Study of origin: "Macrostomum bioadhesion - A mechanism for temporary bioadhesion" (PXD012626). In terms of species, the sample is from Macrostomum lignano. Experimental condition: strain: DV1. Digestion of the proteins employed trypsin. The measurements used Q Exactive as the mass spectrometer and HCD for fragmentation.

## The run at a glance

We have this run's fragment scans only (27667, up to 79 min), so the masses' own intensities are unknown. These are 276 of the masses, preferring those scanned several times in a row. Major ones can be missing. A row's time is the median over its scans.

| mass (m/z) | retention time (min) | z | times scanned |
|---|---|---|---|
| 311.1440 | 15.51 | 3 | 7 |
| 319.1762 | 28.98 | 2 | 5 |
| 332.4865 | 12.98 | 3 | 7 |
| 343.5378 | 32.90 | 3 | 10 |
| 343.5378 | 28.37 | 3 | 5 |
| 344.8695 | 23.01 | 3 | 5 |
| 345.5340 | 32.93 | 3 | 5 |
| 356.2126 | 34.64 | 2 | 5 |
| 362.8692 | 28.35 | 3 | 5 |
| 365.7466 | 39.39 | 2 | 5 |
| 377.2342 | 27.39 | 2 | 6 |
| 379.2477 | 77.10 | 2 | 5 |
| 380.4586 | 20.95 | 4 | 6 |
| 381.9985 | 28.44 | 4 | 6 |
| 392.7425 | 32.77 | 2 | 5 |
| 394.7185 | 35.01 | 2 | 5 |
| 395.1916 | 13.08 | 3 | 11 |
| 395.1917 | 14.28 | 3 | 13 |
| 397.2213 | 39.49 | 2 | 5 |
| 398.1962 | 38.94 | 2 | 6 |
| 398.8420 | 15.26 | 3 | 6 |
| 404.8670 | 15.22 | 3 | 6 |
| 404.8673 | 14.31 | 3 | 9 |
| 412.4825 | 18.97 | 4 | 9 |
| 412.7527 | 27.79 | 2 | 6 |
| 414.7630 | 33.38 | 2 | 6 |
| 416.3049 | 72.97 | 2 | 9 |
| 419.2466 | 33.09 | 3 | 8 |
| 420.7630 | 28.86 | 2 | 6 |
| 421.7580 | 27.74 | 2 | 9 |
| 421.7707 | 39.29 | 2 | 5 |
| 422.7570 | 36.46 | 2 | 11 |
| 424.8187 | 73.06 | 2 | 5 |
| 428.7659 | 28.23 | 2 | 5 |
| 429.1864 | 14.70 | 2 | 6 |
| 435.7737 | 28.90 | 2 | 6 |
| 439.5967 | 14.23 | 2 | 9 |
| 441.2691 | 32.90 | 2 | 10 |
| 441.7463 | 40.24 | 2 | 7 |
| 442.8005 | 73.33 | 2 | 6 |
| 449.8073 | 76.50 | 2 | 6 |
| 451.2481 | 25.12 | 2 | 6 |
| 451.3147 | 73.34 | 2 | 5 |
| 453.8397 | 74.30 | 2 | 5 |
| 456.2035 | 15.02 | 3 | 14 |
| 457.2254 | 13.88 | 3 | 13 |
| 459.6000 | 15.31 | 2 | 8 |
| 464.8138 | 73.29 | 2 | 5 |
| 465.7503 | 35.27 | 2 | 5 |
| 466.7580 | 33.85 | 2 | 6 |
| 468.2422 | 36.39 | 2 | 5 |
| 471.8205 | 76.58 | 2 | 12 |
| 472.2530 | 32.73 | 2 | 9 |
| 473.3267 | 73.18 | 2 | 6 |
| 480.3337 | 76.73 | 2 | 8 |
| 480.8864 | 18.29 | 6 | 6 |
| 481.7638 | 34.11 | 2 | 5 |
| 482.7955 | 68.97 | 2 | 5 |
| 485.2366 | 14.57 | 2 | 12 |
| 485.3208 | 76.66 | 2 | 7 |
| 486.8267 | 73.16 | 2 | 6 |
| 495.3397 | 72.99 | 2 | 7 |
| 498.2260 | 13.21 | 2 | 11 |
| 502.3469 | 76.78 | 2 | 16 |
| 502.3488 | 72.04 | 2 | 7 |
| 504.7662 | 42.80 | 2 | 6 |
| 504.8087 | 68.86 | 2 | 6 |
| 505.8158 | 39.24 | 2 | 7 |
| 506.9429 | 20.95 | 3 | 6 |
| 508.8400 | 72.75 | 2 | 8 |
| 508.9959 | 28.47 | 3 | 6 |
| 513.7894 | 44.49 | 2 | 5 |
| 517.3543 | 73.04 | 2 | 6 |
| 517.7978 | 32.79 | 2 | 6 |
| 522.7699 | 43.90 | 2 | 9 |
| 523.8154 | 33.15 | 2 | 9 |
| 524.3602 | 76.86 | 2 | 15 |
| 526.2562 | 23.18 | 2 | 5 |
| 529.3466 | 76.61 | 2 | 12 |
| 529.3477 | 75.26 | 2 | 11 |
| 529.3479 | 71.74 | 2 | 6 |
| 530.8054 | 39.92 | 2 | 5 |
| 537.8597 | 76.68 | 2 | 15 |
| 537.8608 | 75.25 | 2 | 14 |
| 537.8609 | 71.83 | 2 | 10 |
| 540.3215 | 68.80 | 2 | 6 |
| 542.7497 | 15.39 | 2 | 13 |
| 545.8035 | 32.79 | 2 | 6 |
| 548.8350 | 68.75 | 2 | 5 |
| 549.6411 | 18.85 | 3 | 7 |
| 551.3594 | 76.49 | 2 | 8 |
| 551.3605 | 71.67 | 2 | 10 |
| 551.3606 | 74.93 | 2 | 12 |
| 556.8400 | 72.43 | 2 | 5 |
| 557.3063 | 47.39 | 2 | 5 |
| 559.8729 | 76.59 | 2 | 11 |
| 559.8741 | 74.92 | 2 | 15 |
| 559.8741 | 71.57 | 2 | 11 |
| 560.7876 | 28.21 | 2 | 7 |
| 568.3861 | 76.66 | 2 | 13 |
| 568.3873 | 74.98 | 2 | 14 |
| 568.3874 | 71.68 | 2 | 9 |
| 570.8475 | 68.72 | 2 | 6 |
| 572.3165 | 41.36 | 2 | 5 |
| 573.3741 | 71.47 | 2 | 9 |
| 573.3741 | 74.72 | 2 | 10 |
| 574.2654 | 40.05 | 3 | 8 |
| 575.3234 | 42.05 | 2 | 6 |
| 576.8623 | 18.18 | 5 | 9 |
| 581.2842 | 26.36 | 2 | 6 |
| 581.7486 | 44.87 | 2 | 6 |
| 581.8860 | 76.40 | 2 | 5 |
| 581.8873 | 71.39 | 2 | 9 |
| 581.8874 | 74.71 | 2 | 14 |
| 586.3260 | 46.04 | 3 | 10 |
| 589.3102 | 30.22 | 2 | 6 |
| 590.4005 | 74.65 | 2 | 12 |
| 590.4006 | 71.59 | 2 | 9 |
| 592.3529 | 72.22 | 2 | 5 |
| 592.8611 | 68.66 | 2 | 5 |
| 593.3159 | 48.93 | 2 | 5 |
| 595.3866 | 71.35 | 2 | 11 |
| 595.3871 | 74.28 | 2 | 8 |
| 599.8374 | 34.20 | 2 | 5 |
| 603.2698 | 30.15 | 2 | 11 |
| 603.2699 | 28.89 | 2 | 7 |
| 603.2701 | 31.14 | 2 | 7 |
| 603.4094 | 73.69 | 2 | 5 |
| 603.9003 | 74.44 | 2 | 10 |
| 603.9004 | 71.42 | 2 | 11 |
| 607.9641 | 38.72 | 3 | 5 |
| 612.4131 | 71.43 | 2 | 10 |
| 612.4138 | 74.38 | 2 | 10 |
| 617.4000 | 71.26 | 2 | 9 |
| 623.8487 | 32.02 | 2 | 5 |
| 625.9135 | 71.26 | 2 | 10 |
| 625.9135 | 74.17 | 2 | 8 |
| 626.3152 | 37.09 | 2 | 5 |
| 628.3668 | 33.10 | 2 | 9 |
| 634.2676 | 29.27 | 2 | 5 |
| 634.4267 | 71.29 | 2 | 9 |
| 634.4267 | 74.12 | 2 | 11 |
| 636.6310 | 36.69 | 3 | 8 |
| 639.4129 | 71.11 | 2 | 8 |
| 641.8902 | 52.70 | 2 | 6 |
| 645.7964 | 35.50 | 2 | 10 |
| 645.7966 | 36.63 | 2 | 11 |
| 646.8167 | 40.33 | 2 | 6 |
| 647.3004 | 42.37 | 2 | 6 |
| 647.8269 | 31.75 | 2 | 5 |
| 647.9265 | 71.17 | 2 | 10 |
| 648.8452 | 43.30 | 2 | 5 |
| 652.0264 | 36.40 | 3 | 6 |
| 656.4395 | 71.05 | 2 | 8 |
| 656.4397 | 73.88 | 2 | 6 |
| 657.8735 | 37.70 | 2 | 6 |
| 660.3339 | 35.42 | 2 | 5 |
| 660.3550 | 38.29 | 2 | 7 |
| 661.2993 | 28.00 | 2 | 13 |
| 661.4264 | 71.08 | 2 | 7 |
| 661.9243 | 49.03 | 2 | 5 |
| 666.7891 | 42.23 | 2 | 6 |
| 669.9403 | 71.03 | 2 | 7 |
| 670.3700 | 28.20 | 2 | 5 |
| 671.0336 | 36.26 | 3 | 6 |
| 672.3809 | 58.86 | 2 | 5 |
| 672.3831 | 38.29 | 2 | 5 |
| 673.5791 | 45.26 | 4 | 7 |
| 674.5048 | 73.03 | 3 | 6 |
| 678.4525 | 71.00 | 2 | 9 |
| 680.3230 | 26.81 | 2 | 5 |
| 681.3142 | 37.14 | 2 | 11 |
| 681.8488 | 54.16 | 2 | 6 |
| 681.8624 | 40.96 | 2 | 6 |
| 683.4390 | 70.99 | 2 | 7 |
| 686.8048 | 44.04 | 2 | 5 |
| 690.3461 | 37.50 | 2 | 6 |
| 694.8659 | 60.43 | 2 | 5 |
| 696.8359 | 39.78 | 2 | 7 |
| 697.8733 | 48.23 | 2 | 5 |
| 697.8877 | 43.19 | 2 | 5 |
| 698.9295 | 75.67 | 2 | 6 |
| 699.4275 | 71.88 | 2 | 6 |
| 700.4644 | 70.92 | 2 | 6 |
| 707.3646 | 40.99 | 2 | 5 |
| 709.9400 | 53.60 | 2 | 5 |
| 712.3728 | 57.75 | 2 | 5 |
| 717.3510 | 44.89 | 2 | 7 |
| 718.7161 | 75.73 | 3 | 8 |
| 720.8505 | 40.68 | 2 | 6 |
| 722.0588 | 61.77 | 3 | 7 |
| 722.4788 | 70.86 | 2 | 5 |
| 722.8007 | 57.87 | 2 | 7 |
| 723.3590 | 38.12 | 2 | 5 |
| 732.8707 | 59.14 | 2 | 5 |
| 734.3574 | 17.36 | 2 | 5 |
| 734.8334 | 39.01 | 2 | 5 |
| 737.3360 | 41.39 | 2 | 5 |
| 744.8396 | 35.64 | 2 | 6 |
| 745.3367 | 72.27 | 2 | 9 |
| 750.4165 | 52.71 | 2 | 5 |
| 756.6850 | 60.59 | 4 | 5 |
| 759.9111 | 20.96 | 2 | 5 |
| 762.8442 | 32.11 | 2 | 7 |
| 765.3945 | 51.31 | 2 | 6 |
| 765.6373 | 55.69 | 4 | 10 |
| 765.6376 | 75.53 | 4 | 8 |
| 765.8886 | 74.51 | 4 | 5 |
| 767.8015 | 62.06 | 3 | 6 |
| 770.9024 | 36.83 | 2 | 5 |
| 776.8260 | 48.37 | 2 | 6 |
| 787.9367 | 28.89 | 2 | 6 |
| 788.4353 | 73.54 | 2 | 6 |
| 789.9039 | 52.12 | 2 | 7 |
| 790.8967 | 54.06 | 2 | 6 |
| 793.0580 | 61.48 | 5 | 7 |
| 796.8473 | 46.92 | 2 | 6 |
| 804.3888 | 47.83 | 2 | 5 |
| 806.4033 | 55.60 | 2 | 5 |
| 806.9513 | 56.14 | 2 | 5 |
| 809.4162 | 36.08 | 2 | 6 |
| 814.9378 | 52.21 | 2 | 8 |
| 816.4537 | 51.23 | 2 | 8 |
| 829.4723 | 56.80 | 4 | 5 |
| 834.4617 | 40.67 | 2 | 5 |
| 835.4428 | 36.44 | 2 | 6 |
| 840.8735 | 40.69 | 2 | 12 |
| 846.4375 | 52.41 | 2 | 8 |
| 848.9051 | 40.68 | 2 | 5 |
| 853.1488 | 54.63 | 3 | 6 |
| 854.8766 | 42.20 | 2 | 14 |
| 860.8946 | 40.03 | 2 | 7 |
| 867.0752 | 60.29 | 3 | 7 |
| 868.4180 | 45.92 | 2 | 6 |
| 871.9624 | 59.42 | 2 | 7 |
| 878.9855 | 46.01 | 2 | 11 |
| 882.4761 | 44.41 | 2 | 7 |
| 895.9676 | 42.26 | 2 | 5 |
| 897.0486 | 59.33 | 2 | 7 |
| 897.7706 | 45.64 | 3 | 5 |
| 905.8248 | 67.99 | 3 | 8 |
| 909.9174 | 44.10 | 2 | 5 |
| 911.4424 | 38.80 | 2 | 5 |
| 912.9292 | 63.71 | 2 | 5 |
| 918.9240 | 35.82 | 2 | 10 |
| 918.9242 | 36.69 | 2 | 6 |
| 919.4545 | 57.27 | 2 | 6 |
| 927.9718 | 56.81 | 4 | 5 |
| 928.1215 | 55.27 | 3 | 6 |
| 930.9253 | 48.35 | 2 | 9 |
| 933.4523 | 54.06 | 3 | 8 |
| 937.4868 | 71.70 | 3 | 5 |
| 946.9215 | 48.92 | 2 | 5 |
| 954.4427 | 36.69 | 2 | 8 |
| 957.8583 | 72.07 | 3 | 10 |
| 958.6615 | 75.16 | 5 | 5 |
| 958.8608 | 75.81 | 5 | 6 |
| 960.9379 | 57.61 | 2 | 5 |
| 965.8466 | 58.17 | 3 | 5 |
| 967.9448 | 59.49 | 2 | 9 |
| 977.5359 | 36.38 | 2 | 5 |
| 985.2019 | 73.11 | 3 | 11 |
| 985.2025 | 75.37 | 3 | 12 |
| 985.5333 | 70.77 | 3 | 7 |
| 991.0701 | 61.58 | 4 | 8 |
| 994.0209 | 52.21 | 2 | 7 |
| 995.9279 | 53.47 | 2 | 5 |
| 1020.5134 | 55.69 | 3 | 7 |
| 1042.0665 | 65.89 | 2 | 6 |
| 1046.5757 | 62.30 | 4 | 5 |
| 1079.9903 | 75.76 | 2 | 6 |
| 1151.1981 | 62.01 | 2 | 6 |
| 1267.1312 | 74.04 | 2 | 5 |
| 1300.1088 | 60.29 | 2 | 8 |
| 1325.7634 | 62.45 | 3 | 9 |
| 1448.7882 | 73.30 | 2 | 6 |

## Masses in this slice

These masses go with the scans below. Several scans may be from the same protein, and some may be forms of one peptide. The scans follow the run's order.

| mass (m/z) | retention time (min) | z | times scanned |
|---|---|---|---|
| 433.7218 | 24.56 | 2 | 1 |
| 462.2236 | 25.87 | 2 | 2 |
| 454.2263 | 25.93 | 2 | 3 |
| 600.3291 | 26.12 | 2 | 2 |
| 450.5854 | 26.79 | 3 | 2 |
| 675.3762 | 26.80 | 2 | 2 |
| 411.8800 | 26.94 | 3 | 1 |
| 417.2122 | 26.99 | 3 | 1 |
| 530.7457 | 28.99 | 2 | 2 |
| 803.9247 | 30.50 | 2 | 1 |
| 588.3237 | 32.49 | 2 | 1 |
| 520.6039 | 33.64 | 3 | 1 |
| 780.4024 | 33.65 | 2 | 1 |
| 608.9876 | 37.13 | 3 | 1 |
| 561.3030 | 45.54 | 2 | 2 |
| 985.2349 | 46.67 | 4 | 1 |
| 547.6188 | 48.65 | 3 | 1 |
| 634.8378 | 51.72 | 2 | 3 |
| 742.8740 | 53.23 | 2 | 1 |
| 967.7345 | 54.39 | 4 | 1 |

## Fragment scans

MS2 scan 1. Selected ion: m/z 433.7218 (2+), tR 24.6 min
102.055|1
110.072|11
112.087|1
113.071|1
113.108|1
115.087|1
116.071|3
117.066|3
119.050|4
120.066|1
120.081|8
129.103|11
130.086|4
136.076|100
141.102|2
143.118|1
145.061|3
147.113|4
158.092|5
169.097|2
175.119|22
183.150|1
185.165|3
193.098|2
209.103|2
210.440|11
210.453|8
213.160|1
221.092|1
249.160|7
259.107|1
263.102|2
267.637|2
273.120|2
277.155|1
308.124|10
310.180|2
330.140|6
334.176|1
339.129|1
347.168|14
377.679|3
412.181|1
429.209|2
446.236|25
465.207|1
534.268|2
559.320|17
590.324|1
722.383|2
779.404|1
Annotated peaks:
* 175.12 = y1
* 347.17 = y3
* 446.24 = y4
* 559.32 = y5
* 722.38 = y6
* 779.40 = y7
* 145.06 = b2
* 308.12 = b3
* 158.09 = y1-NH3
* 273.12 = y2-NH3
* 330.14 = y3-NH3
* 429.21 = y4-NH3
* 117.07 = a2
* 185.17 = internal LV-CO
* 193.10 = internal GY-CO
* 213.16 = internal LV
* 221.09 = internal GY
* 249.16 = internal YL-CO
* 277.16 = internal YL
* 334.18 = internal GYL
* 112.09 = immonium R-NH3
* 136.08 = immonium Y
Possible sequences:
#1 SGYLVGDR	0.99

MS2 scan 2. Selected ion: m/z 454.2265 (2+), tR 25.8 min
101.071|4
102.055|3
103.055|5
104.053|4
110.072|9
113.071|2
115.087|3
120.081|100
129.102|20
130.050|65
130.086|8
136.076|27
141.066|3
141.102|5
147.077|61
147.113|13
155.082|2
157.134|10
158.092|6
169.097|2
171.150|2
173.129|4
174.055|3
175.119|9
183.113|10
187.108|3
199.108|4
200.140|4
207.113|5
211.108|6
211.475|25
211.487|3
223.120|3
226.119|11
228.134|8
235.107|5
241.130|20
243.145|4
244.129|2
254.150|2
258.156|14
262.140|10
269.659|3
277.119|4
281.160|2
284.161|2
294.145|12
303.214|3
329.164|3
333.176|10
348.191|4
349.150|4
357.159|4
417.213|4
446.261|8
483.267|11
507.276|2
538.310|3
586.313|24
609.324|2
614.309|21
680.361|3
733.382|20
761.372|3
Annotated peaks:
* 147.08 = y1
* 294.15 = y2
* 258.16 = b2
* 483.27 = b5
* 614.31 = b6
* 761.37 = b7
* 130.05 = y1-NH3
* 277.12 = y2-NH3
* 241.13 = b2-NH3
* 586.31 = a6
* 733.38 = a7
* 141.10 = internal PA-CO
* 169.10 = internal PA
* 226.12 = internal PAG
* 357.16 = internal PAGM
* 101.07 = immonium Q
* 104.05 = immonium M
* 120.08 = immonium F
Possible sequences:
#1 TRPAGMFQ	0.90

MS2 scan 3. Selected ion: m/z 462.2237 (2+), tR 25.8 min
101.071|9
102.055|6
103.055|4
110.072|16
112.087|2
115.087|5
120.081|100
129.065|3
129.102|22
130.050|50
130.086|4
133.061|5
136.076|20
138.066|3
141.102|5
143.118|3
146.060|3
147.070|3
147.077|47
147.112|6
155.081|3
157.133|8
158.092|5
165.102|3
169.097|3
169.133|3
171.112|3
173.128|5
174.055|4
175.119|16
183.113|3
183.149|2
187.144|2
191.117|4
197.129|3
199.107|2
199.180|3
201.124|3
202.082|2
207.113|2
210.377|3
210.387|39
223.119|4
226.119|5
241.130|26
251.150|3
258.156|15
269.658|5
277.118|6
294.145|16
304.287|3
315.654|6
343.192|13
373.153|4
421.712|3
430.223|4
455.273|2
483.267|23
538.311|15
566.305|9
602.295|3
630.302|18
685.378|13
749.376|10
Relative to scan 2, the neutral mass is about 15.99 Da heavier. Recurring here: scan 2's b2, b5, y1 and y2. Moved by the same mass: scan 2's b6 to 630.30.
Annotated peaks:
* 147.08 = y1
* 294.15 = y2
* 258.16 = b2
* 483.27 = b5
* 630.30 = b6
* 315.65 = b6++
* 129.07 = y1-H2O
* 130.05 = y1-NH3
* 277.12 = y2-NH3
* 602.30 = y6-CH4SO
* 241.13 = b2-NH3
* 566.31 = b6-CH4SO
* 455.27 = a5
* 430.22 = p-CH4SO++
* 141.10 = internal PA-CO
* 169.10 = internal PA
* 226.12 = internal PAG
* 373.15 = internal PAGM[Oxidation]
* 101.07 = immonium Q
* 112.09 = immonium R-NH3
* 120.08 = immonium F
Possible sequences:
#1 TRPAGM[Oxidation]FQ	0.95

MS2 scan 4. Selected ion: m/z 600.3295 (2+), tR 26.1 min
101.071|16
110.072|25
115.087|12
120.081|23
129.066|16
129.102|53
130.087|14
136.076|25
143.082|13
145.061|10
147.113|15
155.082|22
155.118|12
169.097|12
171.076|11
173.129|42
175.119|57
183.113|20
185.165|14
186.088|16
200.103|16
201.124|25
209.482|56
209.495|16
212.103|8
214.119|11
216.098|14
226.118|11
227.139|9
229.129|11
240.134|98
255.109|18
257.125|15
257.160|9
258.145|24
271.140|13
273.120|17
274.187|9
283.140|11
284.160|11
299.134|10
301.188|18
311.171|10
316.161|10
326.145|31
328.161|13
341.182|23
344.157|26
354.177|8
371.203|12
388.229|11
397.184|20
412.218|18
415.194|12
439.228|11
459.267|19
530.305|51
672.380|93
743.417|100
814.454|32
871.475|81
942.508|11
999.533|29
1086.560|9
Annotated peaks:
* 175.12 = y1
* 274.19 = y2
* 388.23 = y3
* 459.27 = y4
* 530.31 = y5
* 672.38 = y7
* 743.42 = y8
* 814.45 = y9
* 871.48 = y10
* 942.51 = y11
* 999.53 = y12
* 1086.56 = y13
* 201.12 = b2
* 258.15 = b3
* 257.16 = y2-NH3
* 371.20 = y3-NH3
* 183.11 = b2-H2O
* 240.13 = b3-H2O
* 311.17 = b4-H2O
* 439.23 = b6-H2O
* 173.13 = a2
* 101.07 = internal GA-CO
* 115.09 = internal AA-CO
* 129.07 = internal GA
* 143.08 = internal AA
* 145.06 = internal SG
* 186.09 = internal AN
* 200.10 = internal AGA
* 214.12 = internal NV
* 216.10 = internal SGA
* 257.13 = internal AAN
* 271.14 = internal AGAA
* 273.12 = internal SGAG
* 328.16 = internal AAAN
Possible sequences:
#1 LSGAGAAAAAANVR	0.99

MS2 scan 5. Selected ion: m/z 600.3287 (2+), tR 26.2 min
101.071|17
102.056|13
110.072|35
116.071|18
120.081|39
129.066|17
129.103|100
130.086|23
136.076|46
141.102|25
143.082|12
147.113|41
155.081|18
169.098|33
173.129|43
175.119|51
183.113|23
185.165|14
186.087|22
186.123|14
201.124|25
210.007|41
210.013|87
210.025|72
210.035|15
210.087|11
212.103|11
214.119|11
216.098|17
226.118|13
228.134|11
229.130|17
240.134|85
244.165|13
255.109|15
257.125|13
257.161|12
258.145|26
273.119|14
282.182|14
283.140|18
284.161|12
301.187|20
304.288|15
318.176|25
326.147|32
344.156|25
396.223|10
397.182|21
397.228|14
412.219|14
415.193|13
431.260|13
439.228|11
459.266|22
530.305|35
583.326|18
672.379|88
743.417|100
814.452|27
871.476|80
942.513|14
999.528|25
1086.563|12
The same precursor as scan 4 and at about the same time. Recurring here: scan 4's y5, y7, y8, y9, y10, y11, y12 and y13.
Annotated peaks:
* 175.12 = y1
* 459.27 = y4
* 530.31 = y5
* 672.38 = y7
* 743.42 = y8
* 814.45 = y9
* 871.48 = y10
* 942.51 = y11
* 999.53 = y12
* 1086.56 = y13
* 201.12 = b2
* 258.15 = b3
* 257.16 = y2-NH3
* 183.11 = b2-H2O
* 240.13 = b3-H2O
* 439.23 = b6-H2O
* 173.13 = a2
* 186.09 = internal GAG
* 214.12 = internal AAA
* 216.10 = internal SGA
* 257.13 = internal AAN
* 273.12 = internal SGAG
Possible sequences:
#1 LSGAGAAAAAANVR	0.99

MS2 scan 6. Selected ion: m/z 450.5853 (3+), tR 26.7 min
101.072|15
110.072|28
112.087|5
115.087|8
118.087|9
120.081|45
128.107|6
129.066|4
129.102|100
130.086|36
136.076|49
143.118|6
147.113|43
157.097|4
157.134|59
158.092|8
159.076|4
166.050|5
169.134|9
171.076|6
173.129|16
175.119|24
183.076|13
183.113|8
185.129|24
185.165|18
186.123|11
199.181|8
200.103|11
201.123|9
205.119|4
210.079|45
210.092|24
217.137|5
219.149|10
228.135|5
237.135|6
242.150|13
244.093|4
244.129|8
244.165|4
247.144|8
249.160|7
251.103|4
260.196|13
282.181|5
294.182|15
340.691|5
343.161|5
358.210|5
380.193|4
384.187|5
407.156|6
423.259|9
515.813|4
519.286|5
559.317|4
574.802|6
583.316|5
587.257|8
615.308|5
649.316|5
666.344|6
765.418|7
Annotated peaks:
* 147.11 = y1
* 260.20 = y2
* 423.26 = y3
* 666.34 = y5
* 765.42 = y6
* 519.29 = y9++
* 583.32 = y10++
* 185.13 = b2
* 129.10 = y1-H2O
* 130.09 = y1-NH3
* 649.32 = y5-NH3
* 574.80 = y10-NH3++
* 157.13 = a2
* 343.16 = internal VQD
* 407.16 = internal QDY
* 101.07 = immonium Q
* 136.08 = immonium Y
Possible sequences:
#1 IAQSGKVQDYLK	0.99

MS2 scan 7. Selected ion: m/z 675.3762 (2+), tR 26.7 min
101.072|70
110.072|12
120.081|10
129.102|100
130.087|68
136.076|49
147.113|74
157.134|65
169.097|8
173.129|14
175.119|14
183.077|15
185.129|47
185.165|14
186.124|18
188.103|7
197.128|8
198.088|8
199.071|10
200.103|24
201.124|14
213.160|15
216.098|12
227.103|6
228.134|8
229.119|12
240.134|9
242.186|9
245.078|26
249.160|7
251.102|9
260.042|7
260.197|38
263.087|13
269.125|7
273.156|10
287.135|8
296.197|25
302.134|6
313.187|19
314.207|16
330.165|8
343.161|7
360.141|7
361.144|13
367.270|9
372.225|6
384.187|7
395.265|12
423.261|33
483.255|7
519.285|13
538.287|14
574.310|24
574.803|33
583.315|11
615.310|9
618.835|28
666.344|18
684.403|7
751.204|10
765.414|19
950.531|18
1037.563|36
The same neutral mass as scan 6, at another charge and at about the same time. The peaks in common include that scan's b2, y1, y2, y3, y5, y6, y9++ and y10++.
Annotated peaks:
* 147.11 = y1
* 260.20 = y2
* 423.26 = y3
* 538.29 = y4
* 666.34 = y5
* 765.41 = y6
* 950.53 = y8
* 1037.56 = y9
* 519.29 = y9++
* 583.32 = y10++
* 618.84 = y11++
* 185.13 = b2
* 313.19 = b3
* 684.40 = b7
* 129.10 = y1-H2O
* 130.09 = y1-NH3
* 242.19 = y2-H2O
* 574.31 = y10-H2O++
* 574.80 = y10-NH3++
* 157.13 = a2
* 186.12 = internal GK
* 188.10 = internal QS-CO
* 198.09 = internal QS-H2O
* 200.10 = internal AQ
* 216.10 = internal QS
* 228.13 = internal VQ
* 269.13 = internal AQS-H2O
* 273.16 = internal SGK
* 287.14 = internal AQS
* 343.16 = internal VQD
* 372.23 = internal SGKV
* 101.07 = immonium Q
* 136.08 = immonium Y
Possible sequences:
#1 IAQSGKVQDYLK	0.99

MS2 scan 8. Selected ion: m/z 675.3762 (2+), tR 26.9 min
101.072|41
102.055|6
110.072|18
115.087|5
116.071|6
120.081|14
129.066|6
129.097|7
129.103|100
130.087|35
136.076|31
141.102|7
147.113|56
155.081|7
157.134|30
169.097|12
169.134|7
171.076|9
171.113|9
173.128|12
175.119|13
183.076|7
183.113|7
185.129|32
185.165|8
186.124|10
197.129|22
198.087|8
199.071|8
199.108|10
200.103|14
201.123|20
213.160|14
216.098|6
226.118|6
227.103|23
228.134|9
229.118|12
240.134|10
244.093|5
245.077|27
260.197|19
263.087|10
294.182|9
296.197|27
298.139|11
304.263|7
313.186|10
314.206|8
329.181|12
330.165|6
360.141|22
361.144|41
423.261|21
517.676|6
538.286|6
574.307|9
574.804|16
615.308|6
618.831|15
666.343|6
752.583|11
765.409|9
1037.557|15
Same precursor as scan 7 and at about the same time. The peaks in common include scan 7's y1, y2, y3, y4, y5, y6, y9 and y11++.
Annotated peaks:
* 147.11 = y1
* 260.20 = y2
* 423.26 = y3
* 538.29 = y4
* 666.34 = y5
* 765.41 = y6
* 1037.56 = y9
* 618.83 = y11++
* 185.13 = b2
* 313.19 = b3
* 129.10 = y1-H2O
* 130.09 = y1-NH3
* 574.31 = y10-H2O++
* 574.80 = y10-NH3++
* 157.13 = a2
* 101.07 = immonium Q
* 136.08 = immonium Y
Possible sequences:
#1 IAQSGKVQDYLK	0.99

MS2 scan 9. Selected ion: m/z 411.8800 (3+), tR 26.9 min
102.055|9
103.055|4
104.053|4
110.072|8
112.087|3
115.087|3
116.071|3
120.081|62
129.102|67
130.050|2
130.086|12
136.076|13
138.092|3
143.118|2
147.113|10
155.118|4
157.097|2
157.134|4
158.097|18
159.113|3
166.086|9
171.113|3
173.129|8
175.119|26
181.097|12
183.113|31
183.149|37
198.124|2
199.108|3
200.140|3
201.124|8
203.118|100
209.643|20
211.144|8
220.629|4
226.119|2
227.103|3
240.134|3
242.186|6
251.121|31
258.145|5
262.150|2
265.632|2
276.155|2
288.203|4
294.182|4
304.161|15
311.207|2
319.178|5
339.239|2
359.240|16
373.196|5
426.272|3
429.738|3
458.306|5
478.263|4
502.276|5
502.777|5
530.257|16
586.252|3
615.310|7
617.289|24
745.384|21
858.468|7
Annotated peaks:
* 175.12 = y1
* 304.16 = y2
* 530.26 = y4
* 265.63 = y4++
* 617.29 = y5
* 745.38 = y6
* 373.20 = y6++
* 858.47 = y7
* 429.74 = y7++
* 478.26 = y8++
* 319.18 = y8+++
* 251.12 = a2
* 339.24 = internal PLK
* 426.27 = internal PLKS
* 102.06 = immonium E
* 104.05 = immonium M
* 112.09 = immonium R-NH3
* 120.08 = immonium F
Possible sequences:
#1 FMPLKSPEER	0.99

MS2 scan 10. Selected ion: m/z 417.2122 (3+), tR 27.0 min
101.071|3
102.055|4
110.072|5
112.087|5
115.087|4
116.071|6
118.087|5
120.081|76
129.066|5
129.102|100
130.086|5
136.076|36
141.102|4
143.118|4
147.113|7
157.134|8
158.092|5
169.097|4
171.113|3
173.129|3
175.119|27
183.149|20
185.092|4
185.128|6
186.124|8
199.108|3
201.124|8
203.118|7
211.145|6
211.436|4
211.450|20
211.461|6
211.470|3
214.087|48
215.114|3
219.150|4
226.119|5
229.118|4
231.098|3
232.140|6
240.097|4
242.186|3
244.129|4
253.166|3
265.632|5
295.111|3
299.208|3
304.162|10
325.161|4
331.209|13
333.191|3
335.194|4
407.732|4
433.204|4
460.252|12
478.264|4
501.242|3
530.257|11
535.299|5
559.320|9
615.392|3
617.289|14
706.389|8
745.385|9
Against scan 9, this peptide measures about 16.00 Da heavier. The peaks in common include that scan's y1, y2, y4, y4++, y5, y6 and y8++.
Annotated peaks:
* 175.12 = y1
* 304.16 = y2
* 433.20 = y3
* 530.26 = y4
* 265.63 = y4++
* 617.29 = y5
* 745.39 = y6
* 478.26 = y8++
* 295.11 = b2
* 158.09 = y1-NH3
* 102.06 = immonium E
* 112.09 = immonium R-NH3
* 120.08 = immonium F
Possible sequences:
#1 FM[Oxidation]PLKSPEER	0.99

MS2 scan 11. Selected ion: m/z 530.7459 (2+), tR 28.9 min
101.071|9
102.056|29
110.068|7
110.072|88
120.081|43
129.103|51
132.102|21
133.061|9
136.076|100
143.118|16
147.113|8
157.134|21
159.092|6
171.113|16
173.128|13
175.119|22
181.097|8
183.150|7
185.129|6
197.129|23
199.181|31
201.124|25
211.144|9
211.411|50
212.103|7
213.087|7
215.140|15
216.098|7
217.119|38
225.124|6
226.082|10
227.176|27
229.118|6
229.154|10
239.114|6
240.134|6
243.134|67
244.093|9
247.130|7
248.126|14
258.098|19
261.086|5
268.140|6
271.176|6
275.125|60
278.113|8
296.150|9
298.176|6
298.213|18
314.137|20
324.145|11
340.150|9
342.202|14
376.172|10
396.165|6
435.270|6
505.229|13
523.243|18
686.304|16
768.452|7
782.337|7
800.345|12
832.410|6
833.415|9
Annotated peaks: -
Possible sequences: no peptide assigned

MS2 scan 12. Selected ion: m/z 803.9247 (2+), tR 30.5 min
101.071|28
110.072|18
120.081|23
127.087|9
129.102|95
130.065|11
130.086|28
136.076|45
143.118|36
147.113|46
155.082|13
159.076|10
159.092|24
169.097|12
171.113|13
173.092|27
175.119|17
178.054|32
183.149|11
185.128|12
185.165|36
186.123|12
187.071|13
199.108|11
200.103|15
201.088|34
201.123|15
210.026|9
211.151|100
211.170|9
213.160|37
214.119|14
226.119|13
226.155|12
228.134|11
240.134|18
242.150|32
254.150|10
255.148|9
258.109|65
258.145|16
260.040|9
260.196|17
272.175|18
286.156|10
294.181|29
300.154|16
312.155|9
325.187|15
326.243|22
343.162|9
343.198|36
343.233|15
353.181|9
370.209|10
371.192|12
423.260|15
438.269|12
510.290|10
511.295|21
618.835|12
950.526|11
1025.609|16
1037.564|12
Relative to scan 7, the neutral mass is about 257.10 Da heavier. The peaks in common include that scan's y1, y2, y3, y8, y9 and y11++.
Annotated peaks:
* 147.11 = y1
* 260.20 = y2
* 423.26 = y3
* 950.53 = y8
* 1037.56 = y9
* 618.84 = y11++
* 201.09 = b2
* 258.11 = b3
* 371.19 = b4
* 129.10 = y1-H2O
* 130.09 = y1-NH3
* 353.18 = b4-H2O
* 173.09 = a2
* 343.20 = a4
* 242.15 = internal GIA
* 300.15 = internal EGI
* 343.16 = internal VQD
* 370.21 = internal GIAQ
* 101.07 = immonium Q
* 136.08 = immonium Y
Possible sequences:
#1 AEGIAQSGKVQDYLK	0.99

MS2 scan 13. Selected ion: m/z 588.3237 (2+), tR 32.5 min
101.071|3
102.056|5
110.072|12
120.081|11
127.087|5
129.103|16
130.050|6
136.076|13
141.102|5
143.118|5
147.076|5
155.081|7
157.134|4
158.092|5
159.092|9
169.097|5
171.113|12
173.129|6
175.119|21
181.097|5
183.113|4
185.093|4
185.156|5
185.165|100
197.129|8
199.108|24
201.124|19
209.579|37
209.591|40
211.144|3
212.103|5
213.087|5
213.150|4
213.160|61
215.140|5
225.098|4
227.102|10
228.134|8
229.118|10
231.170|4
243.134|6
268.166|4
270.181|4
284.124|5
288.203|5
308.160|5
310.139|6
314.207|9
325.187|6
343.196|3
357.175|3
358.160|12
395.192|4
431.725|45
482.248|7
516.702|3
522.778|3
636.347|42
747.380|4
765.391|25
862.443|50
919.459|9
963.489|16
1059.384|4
Annotated peaks:
* 175.12 = y1
* 288.20 = y2
* 636.35 = y5
* 765.39 = y6
* 862.44 = y7
* 431.73 = y7++
* 963.49 = y8
* 482.25 = y8++
* 213.16 = b2
* 314.21 = b3
* 158.09 = y1-NH3
* 747.38 = y6-H2O
* 522.78 = y9-H2O++
* 185.17 = a2
* 171.11 = internal TP-CO
* 173.13 = internal VT-CO
* 181.10 = internal TP-H2O
* 183.11 = internal VT-H2O
* 199.11 = internal TP
* 201.12 = internal VT
* 227.10 = internal PE
* 284.12 = internal PEG
* 101.07 = immonium Q
* 102.06 = immonium E
* 136.08 = immonium Y
Possible sequences:
#1 LVTPEGYQLR	0.99

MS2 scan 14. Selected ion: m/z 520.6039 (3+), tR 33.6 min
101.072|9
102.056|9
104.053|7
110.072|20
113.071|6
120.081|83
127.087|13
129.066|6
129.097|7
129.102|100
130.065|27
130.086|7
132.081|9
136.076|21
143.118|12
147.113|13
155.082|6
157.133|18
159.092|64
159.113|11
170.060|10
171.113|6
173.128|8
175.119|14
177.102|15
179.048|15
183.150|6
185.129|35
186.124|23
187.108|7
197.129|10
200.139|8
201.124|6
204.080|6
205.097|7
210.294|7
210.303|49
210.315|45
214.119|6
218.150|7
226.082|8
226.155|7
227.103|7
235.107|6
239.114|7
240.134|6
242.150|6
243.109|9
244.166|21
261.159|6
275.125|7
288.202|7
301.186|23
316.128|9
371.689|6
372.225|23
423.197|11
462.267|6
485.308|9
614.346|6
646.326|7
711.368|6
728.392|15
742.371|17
Annotated peaks:
* 147.11 = y1
* 244.17 = y2
* 301.19 = y3
* 372.23 = y4
* 485.31 = y5
* 614.35 = y6
* 728.39 = y7
* 200.14 = b2
* 646.33 = b6
* 129.10 = y1-H2O
* 130.09 = y1-NH3
* 226.16 = y2-H2O
* 711.37 = y7-NH3
* 240.13 = b3-NH3
* 120.08 = b3-H2O++
* 242.15 = internal LAG
* 101.07 = immonium Q
* 102.06 = immonium E
* 159.09 = immonium W
Possible sequences:
#1 AKGFQNWNELAGPK	0.99

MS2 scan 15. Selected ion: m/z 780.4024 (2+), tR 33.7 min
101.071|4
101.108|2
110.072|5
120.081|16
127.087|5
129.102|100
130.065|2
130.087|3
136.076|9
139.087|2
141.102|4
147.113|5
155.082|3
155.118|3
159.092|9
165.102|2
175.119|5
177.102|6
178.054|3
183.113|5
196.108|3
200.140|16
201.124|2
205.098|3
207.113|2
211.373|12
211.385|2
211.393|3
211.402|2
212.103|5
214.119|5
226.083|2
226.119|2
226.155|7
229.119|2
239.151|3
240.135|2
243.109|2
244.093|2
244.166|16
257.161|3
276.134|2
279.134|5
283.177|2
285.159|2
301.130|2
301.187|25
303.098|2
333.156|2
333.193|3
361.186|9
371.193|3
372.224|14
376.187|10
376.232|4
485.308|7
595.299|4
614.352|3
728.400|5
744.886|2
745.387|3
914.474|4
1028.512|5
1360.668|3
The same neutral mass as scan 14, at another charge and at about the same time. The peaks in common include scan 14's b2, y1, y2, y3, y4, y5, y6 and y7.
Annotated peaks:
* 147.11 = y1
* 244.17 = y2
* 301.19 = y3
* 372.22 = y4
* 485.31 = y5
* 614.35 = y6
* 728.40 = y7
* 914.47 = y8
* 1028.51 = y9
* 1360.67 = y12
* 744.89 = y13++
* 200.14 = b2
* 257.16 = b3
* 129.10 = y1-H2O
* 130.09 = y1-NH3
* 226.16 = y2-H2O
* 283.18 = y3-H2O
* 183.11 = b2-NH3
* 239.15 = b3-H2O
* 240.14 = b3-NH3
* 226.12 = internal AGP
* 333.16 = internal GFQ
* 333.19 = internal KGF
* 371.19 = internal ELAG
* 101.07 = immonium Q
* 101.11 = immonium K
* 120.08 = immonium F
* 159.09 = immonium W
* 745.39 = y13++ 13C
Possible sequences:
#1 AKGFQNWNELAGPK	0.99

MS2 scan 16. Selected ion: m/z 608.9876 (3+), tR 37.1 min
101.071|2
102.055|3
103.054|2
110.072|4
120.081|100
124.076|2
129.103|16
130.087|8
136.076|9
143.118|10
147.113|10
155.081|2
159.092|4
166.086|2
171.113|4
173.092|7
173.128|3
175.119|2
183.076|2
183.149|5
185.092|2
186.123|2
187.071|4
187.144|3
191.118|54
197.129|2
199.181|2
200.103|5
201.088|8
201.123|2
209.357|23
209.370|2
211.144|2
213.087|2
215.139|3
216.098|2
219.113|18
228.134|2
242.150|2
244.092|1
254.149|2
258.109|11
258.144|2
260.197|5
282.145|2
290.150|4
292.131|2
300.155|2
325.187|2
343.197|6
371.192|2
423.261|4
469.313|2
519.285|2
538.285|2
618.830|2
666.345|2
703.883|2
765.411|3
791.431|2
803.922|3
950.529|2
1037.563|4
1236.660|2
Compared with scan 12, the neutral mass is about 218.11 Da heavier. Recurring here: that scan's y1, y2, y3, y8, y9 and y11++.
Annotated peaks:
* 147.11 = y1
* 260.20 = y2
* 423.26 = y3
* 538.29 = y4
* 666.35 = y5
* 765.41 = y6
* 950.53 = y8
* 1037.56 = y9
* 519.29 = y9++
* 1236.66 = y11
* 618.83 = y11++
* 703.88 = y13++
* 803.92 = y15++
* 219.11 = b2
* 290.15 = b3
* 129.10 = y1-H2O
* 130.09 = y1-NH3
* 191.12 = a2
* 143.12 = internal GI-CO
* 171.11 = internal GI
* 173.09 = internal AE-CO
* 183.08 = internal AE-H2O
* 186.12 = internal GK
* 187.07 = internal EG
* 200.10 = internal AQ
* 201.09 = internal AE
* 216.10 = internal QS
* 228.13 = internal VQ
* 242.15 = internal GIA
* 244.09 = internal QD
* 258.11 = internal AEG
* 282.15 = internal EGI-H2O
* 300.16 = internal EGI
* 371.19 = internal AEGI
* 101.07 = immonium Q
* 102.06 = immonium E
* 120.08 = immonium F
* 136.08 = immonium Y
Possible sequences:
#1 AFAEGIAQSGKVQDYLK	0.99

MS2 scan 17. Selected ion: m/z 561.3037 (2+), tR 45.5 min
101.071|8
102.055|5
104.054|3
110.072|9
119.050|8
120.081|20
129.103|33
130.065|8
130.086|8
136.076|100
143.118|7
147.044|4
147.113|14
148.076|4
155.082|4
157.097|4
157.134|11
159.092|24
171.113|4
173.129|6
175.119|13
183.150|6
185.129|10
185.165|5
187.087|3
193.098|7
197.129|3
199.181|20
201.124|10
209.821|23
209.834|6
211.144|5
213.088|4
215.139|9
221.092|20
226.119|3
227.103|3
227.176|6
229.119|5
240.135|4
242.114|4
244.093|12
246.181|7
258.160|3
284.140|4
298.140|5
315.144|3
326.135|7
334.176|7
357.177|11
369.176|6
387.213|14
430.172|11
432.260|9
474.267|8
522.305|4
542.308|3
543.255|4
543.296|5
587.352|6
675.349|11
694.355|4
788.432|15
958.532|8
Annotated peaks:
* 147.11 = y1
* 246.18 = y2
* 432.26 = y3
* 675.35 = y5
* 788.43 = y6
* 958.53 = y8
* 221.09 = b2
* 334.18 = b3
* 129.10 = y1-H2O
* 130.09 = y1-NH3
* 542.31 = y4-H2O
* 543.30 = y4-NH3
* 193.10 = a2
* 357.18 = internal IDQ
* 430.17 = internal DQW
* 543.26 = internal IDQW
* 101.07 = immonium Q
* 136.08 = immonium Y
* 159.09 = immonium W
Possible sequences:
#1 YGIIDQWVK	0.99

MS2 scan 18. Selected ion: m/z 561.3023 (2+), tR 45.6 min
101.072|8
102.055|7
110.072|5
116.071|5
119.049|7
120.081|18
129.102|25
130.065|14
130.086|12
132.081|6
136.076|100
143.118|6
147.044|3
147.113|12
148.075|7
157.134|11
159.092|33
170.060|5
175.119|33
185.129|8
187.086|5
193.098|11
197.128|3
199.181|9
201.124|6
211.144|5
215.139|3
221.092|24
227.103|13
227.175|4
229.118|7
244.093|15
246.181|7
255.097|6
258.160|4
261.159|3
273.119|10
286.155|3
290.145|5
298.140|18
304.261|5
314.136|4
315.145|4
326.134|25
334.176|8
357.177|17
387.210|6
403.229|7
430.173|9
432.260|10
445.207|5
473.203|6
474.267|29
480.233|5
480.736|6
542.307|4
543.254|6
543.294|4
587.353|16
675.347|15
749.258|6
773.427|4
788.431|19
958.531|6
Same precursor as scan 17 and at about the same time. Shared peaks include that scan's b2, b3, y1, y2, y3, y5, y6 and y8.
Annotated peaks:
* 147.11 = y1
* 246.18 = y2
* 432.26 = y3
* 675.35 = y5
* 788.43 = y6
* 958.53 = y8
* 221.09 = b2
* 334.18 = b3
* 129.10 = y1-H2O
* 130.09 = y1-NH3
* 542.31 = y4-H2O
* 543.29 = y4-NH3
* 193.10 = a2
* 357.18 = internal IDQ
* 430.17 = internal DQW
* 543.25 = internal IDQW
* 101.07 = immonium Q
* 136.08 = immonium Y
* 159.09 = immonium W
Possible sequences:
#1 YGIIDQWVK	0.99

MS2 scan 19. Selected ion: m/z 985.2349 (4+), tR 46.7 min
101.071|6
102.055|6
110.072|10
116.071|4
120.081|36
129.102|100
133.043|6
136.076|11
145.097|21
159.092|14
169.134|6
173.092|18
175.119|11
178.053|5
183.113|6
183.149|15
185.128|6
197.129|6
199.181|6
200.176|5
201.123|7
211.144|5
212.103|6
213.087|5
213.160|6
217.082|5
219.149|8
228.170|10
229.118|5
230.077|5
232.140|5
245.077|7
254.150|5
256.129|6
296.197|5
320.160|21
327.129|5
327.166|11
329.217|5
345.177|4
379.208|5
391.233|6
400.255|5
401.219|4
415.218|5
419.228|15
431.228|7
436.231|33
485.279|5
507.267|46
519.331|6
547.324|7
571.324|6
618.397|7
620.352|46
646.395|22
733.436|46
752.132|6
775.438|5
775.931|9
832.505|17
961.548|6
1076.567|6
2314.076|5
Annotated peaks: -
Possible sequences: unidentified

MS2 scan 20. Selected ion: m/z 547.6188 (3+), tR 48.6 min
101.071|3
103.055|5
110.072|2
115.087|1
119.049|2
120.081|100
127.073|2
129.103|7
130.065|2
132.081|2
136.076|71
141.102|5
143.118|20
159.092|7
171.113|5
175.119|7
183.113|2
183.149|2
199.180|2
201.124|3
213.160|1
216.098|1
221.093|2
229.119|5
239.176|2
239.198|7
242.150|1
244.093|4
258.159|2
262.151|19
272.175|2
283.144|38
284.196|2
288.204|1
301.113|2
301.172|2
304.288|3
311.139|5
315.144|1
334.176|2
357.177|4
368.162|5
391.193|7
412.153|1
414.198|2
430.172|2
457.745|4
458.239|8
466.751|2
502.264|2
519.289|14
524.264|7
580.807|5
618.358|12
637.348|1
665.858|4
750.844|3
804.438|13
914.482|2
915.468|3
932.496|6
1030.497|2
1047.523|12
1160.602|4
Annotated peaks:
* 175.12 = y1
* 262.15 = y2
* 391.19 = y3
* 519.29 = y4
* 618.36 = y5
* 804.44 = y6
* 932.50 = y7
* 466.75 = y7++
* 1047.52 = y8
* 524.26 = y8++
* 1160.60 = y9
* 580.81 = y9++
* 637.35 = y10++
* 665.86 = y11++
* 311.14 = b2
* 368.16 = b3
* 502.26 = y4-NH3
* 301.17 = y5-NH3++
* 914.48 = y7-H2O
* 915.47 = y7-NH3
* 457.75 = y7-H2O++
* 458.24 = y7-NH3++
* 1030.50 = y8-NH3
* 283.14 = a2
* 143.12 = internal GI-CO
* 171.11 = internal GI
* 201.12 = internal ID-CO
* 216.10 = internal DQ-CO
* 221.09 = internal YG
* 229.12 = internal ID
* 244.09 = internal DQ
* 284.20 = internal GII
* 315.14 = internal QW
* 334.18 = internal YGI
* 357.18 = internal IDQ
* 430.17 = internal DQW
* 101.07 = immonium Q
* 120.08 = immonium F
* 136.08 = immonium Y
* 159.09 = immonium W
Possible sequences:
#1 FYGIIDQWVKESR	0.99

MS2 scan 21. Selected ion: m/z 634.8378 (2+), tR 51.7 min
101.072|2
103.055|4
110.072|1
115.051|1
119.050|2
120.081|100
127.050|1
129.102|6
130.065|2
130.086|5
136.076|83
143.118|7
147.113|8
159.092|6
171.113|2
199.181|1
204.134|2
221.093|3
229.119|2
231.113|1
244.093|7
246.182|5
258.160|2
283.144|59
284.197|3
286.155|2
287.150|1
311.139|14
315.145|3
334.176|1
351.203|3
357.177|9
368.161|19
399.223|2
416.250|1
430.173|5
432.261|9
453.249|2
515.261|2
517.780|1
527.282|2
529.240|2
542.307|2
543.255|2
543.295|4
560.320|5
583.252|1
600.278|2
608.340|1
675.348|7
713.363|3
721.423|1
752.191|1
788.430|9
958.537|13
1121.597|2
Relative to scan 17, this peptide measures about 147.07 Da heavier. Recurring here: that scan's y1, y2, y3, y5, y6 and y8. Moved by the same mass: scan 17's b2 to 368.16 (b3 here).
Annotated peaks:
* 147.11 = y1
* 246.18 = y2
* 432.26 = y3
* 560.32 = y4
* 675.35 = y5
* 788.43 = y6
* 958.54 = y8
* 1121.60 = y9
* 311.14 = b2
* 368.16 = b3
* 129.10 = y1-H2O
* 130.09 = y1-NH3
* 542.31 = y4-H2O
* 543.30 = y4-NH3
* 283.14 = a2
* 143.12 = internal GI-CO
* 171.11 = internal GI
* 221.09 = internal YG
* 229.12 = internal ID
* 244.09 = internal DQ
* 258.16 = internal WV-CO
* 284.20 = internal GII
* 286.16 = internal WV
* 287.15 = internal QW-CO
* 315.15 = internal QW
* 334.18 = internal YGI
* 357.18 = internal IDQ
* 399.22 = internal GIID
* 430.17 = internal DQW
* 529.24 = internal DQWV
* 543.26 = internal IDQW
* 101.07 = immonium Q
* 120.08 = immonium F
* 136.08 = immonium Y
* 159.09 = immonium W
Possible sequences:
#1 FYGIIDQWVK	0.99

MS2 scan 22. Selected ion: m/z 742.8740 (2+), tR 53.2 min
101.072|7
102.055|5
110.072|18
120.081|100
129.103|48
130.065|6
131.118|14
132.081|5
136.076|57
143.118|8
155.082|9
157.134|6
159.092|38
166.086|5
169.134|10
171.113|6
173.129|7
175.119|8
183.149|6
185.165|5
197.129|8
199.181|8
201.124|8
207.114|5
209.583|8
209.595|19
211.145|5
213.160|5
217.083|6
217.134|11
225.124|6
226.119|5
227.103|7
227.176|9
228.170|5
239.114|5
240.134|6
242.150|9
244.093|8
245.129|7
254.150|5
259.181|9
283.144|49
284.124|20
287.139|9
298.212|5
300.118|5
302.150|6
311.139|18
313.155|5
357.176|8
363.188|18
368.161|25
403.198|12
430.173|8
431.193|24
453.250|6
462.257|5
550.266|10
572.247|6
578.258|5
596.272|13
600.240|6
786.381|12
Compared with scan 20, the neutral mass is about 156.10 Da lighter. Shared peaks include that scan's b2 and b3. Moved by the same mass: that scan's y4 to 363.19 (y3 here), y5 to 462.26 (y4 here).
Annotated peaks:
* 363.19 = y3
* 462.26 = y4
* 311.14 = b2
* 368.16 = b3
* 217.08 = y2-H2O
* 283.14 = a2
* 357.18 = internal IDQ
* 430.17 = internal DQW
* 101.07 = immonium Q
* 102.06 = immonium E
* 120.08 = immonium F
* 136.08 = immonium Y
* 159.09 = immonium W
Possible sequences:
#1 FYGIIDQWVKES	0.50

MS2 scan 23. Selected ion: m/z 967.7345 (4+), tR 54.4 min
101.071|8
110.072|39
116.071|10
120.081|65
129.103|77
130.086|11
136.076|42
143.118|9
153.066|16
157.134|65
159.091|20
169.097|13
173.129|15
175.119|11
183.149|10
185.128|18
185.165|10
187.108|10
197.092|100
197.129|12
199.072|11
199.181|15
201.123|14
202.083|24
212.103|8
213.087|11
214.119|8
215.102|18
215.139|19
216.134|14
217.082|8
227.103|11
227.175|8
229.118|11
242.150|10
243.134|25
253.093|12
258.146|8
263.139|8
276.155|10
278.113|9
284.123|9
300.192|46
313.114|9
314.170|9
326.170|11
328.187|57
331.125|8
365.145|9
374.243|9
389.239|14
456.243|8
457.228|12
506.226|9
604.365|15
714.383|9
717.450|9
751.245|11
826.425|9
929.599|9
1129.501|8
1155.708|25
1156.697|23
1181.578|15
Annotated peaks:
* 276.16 = y2
* 389.24 = y3
* 604.37 = y5
* 717.45 = y6
* 929.60 = y8
* 826.43 = y14++
* 215.10 = b2
* 328.19 = b3
* 457.23 = b4
* 129.10 = y1-H2O
* 130.09 = y1-NH3
* 258.15 = y2-H2O
* 197.09 = b2-H2O
* 116.07 = a1
* 187.11 = a2
* 300.19 = a3
* 157.13 = internal AI-CO
* 173.13 = internal SI-CO
* 185.13 = internal AI
* 199.07 = internal ES-H2O
* 199.18 = internal LI-CO
* 201.12 = internal SI
* 202.08 = internal SN
* 213.09 = internal DP
* 215.14 = internal IE-CO
* 216.13 = internal SK
* 217.08 = internal ES
* 227.10 = internal PE
* 227.18 = internal LI
* 229.12 = internal ID
* 243.13 = internal IE
* 253.09 = internal DH
* 278.11 = internal NY
* 313.11 = internal ESN-H2O
* 314.17 = internal AIE
* 326.17 = internal PEV
* 331.13 = internal ESN
* 365.15 = internal SNY
* 374.24 = internal FLI
* 110.07 = immonium H
* 120.08 = immonium F
* 136.08 = immonium Y
Possible sequences:
#1 [Acetyl]-TAIESNYSISTGNKYGFLIDHDEDPEVLLSKIEK	0.90

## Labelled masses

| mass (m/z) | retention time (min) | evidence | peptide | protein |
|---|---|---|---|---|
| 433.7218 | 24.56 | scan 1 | SGYLVGDR | Glutathione transferase (A0A267ELD5) |
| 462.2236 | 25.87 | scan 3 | TRPAGM[Oxidation]FQ | Glutathione transferase (A0A267ELD5) |
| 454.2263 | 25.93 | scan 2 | TRPAGMFQ | Glutathione transferase (A0A267ELD5) |
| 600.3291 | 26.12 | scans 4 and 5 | LSGAGAAAAAANVR | Hyaluronan/mRNA-binding protein domain-containing protein (A0A267DJ26) |
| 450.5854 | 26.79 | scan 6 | IAQSGKVQDYLK | Glutathione transferase (A0A267ELD5) |
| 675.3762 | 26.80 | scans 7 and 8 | IAQSGKVQDYLK | Glutathione transferase (A0A267ELD5) |
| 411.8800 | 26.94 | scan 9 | FMPLKSPEER | Glutathione transferase (A0A267ELD5) |
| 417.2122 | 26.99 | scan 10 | FM[Oxidation]PLKSPEER | Glutathione transferase (A0A267ELD5) |
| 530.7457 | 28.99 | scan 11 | not assigned | - |
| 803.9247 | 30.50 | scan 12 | AEGIAQSGKVQDYLK | Glutathione transferase (A0A267ELD5) |
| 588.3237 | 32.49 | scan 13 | LVTPEGYQLR | Glutathione transferase (A0A267ELD5) |
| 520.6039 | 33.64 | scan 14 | AKGFQNWNELAGPK | Glutathione transferase (A0A267ELD5) |
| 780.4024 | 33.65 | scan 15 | AKGFQNWNELAGPK | Glutathione transferase (A0A267ELD5) |
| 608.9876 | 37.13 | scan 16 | AFAEGIAQSGKVQDYLK | Glutathione transferase (A0A267ELD5) |
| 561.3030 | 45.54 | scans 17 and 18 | YGIIDQWVK | Glutathione transferase (A0A267ELD5) |
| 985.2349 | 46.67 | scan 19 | not assigned | - |
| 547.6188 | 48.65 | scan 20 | FYGIIDQWVKESR | Glutathione transferase (A0A267ELD5) |
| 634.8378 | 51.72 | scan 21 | FYGIIDQWVK | Glutathione transferase (A0A267ELD5) |
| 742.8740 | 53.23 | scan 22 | FYGIIDQWVKES (uncertain) | Glutathione transferase (A0A267ELD5), if the peptide is right |
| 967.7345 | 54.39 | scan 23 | [Acetyl]-TAIESNYSISTGNKYGFLIDHDEDPEVLLSKIEK | Hyaluronan/mRNA-binding protein domain-containing protein (A0A267DJ26) |

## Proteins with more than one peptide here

- Scans 1, 2, 3, 6, 7, 8, 9, 10, 12, 13, 14, 15, 16, 17, 18, 20 and 21: 11 peptides of Glutathione transferase (BOX15_Mlig024113g1, A0A267ELD5). These scans cover residues 124-133, 177-221 and 254-278 of its 279 residues. Scan 22 may belong here too.
- Scans 4, 5 and 23: 2 peptides of Hyaluronan/mRNA-binding protein domain-containing protein (BOX15_Mlig004654g3, A0A267DJ26). These scans cover residues 2-35 and 497-510 of its 647 residues.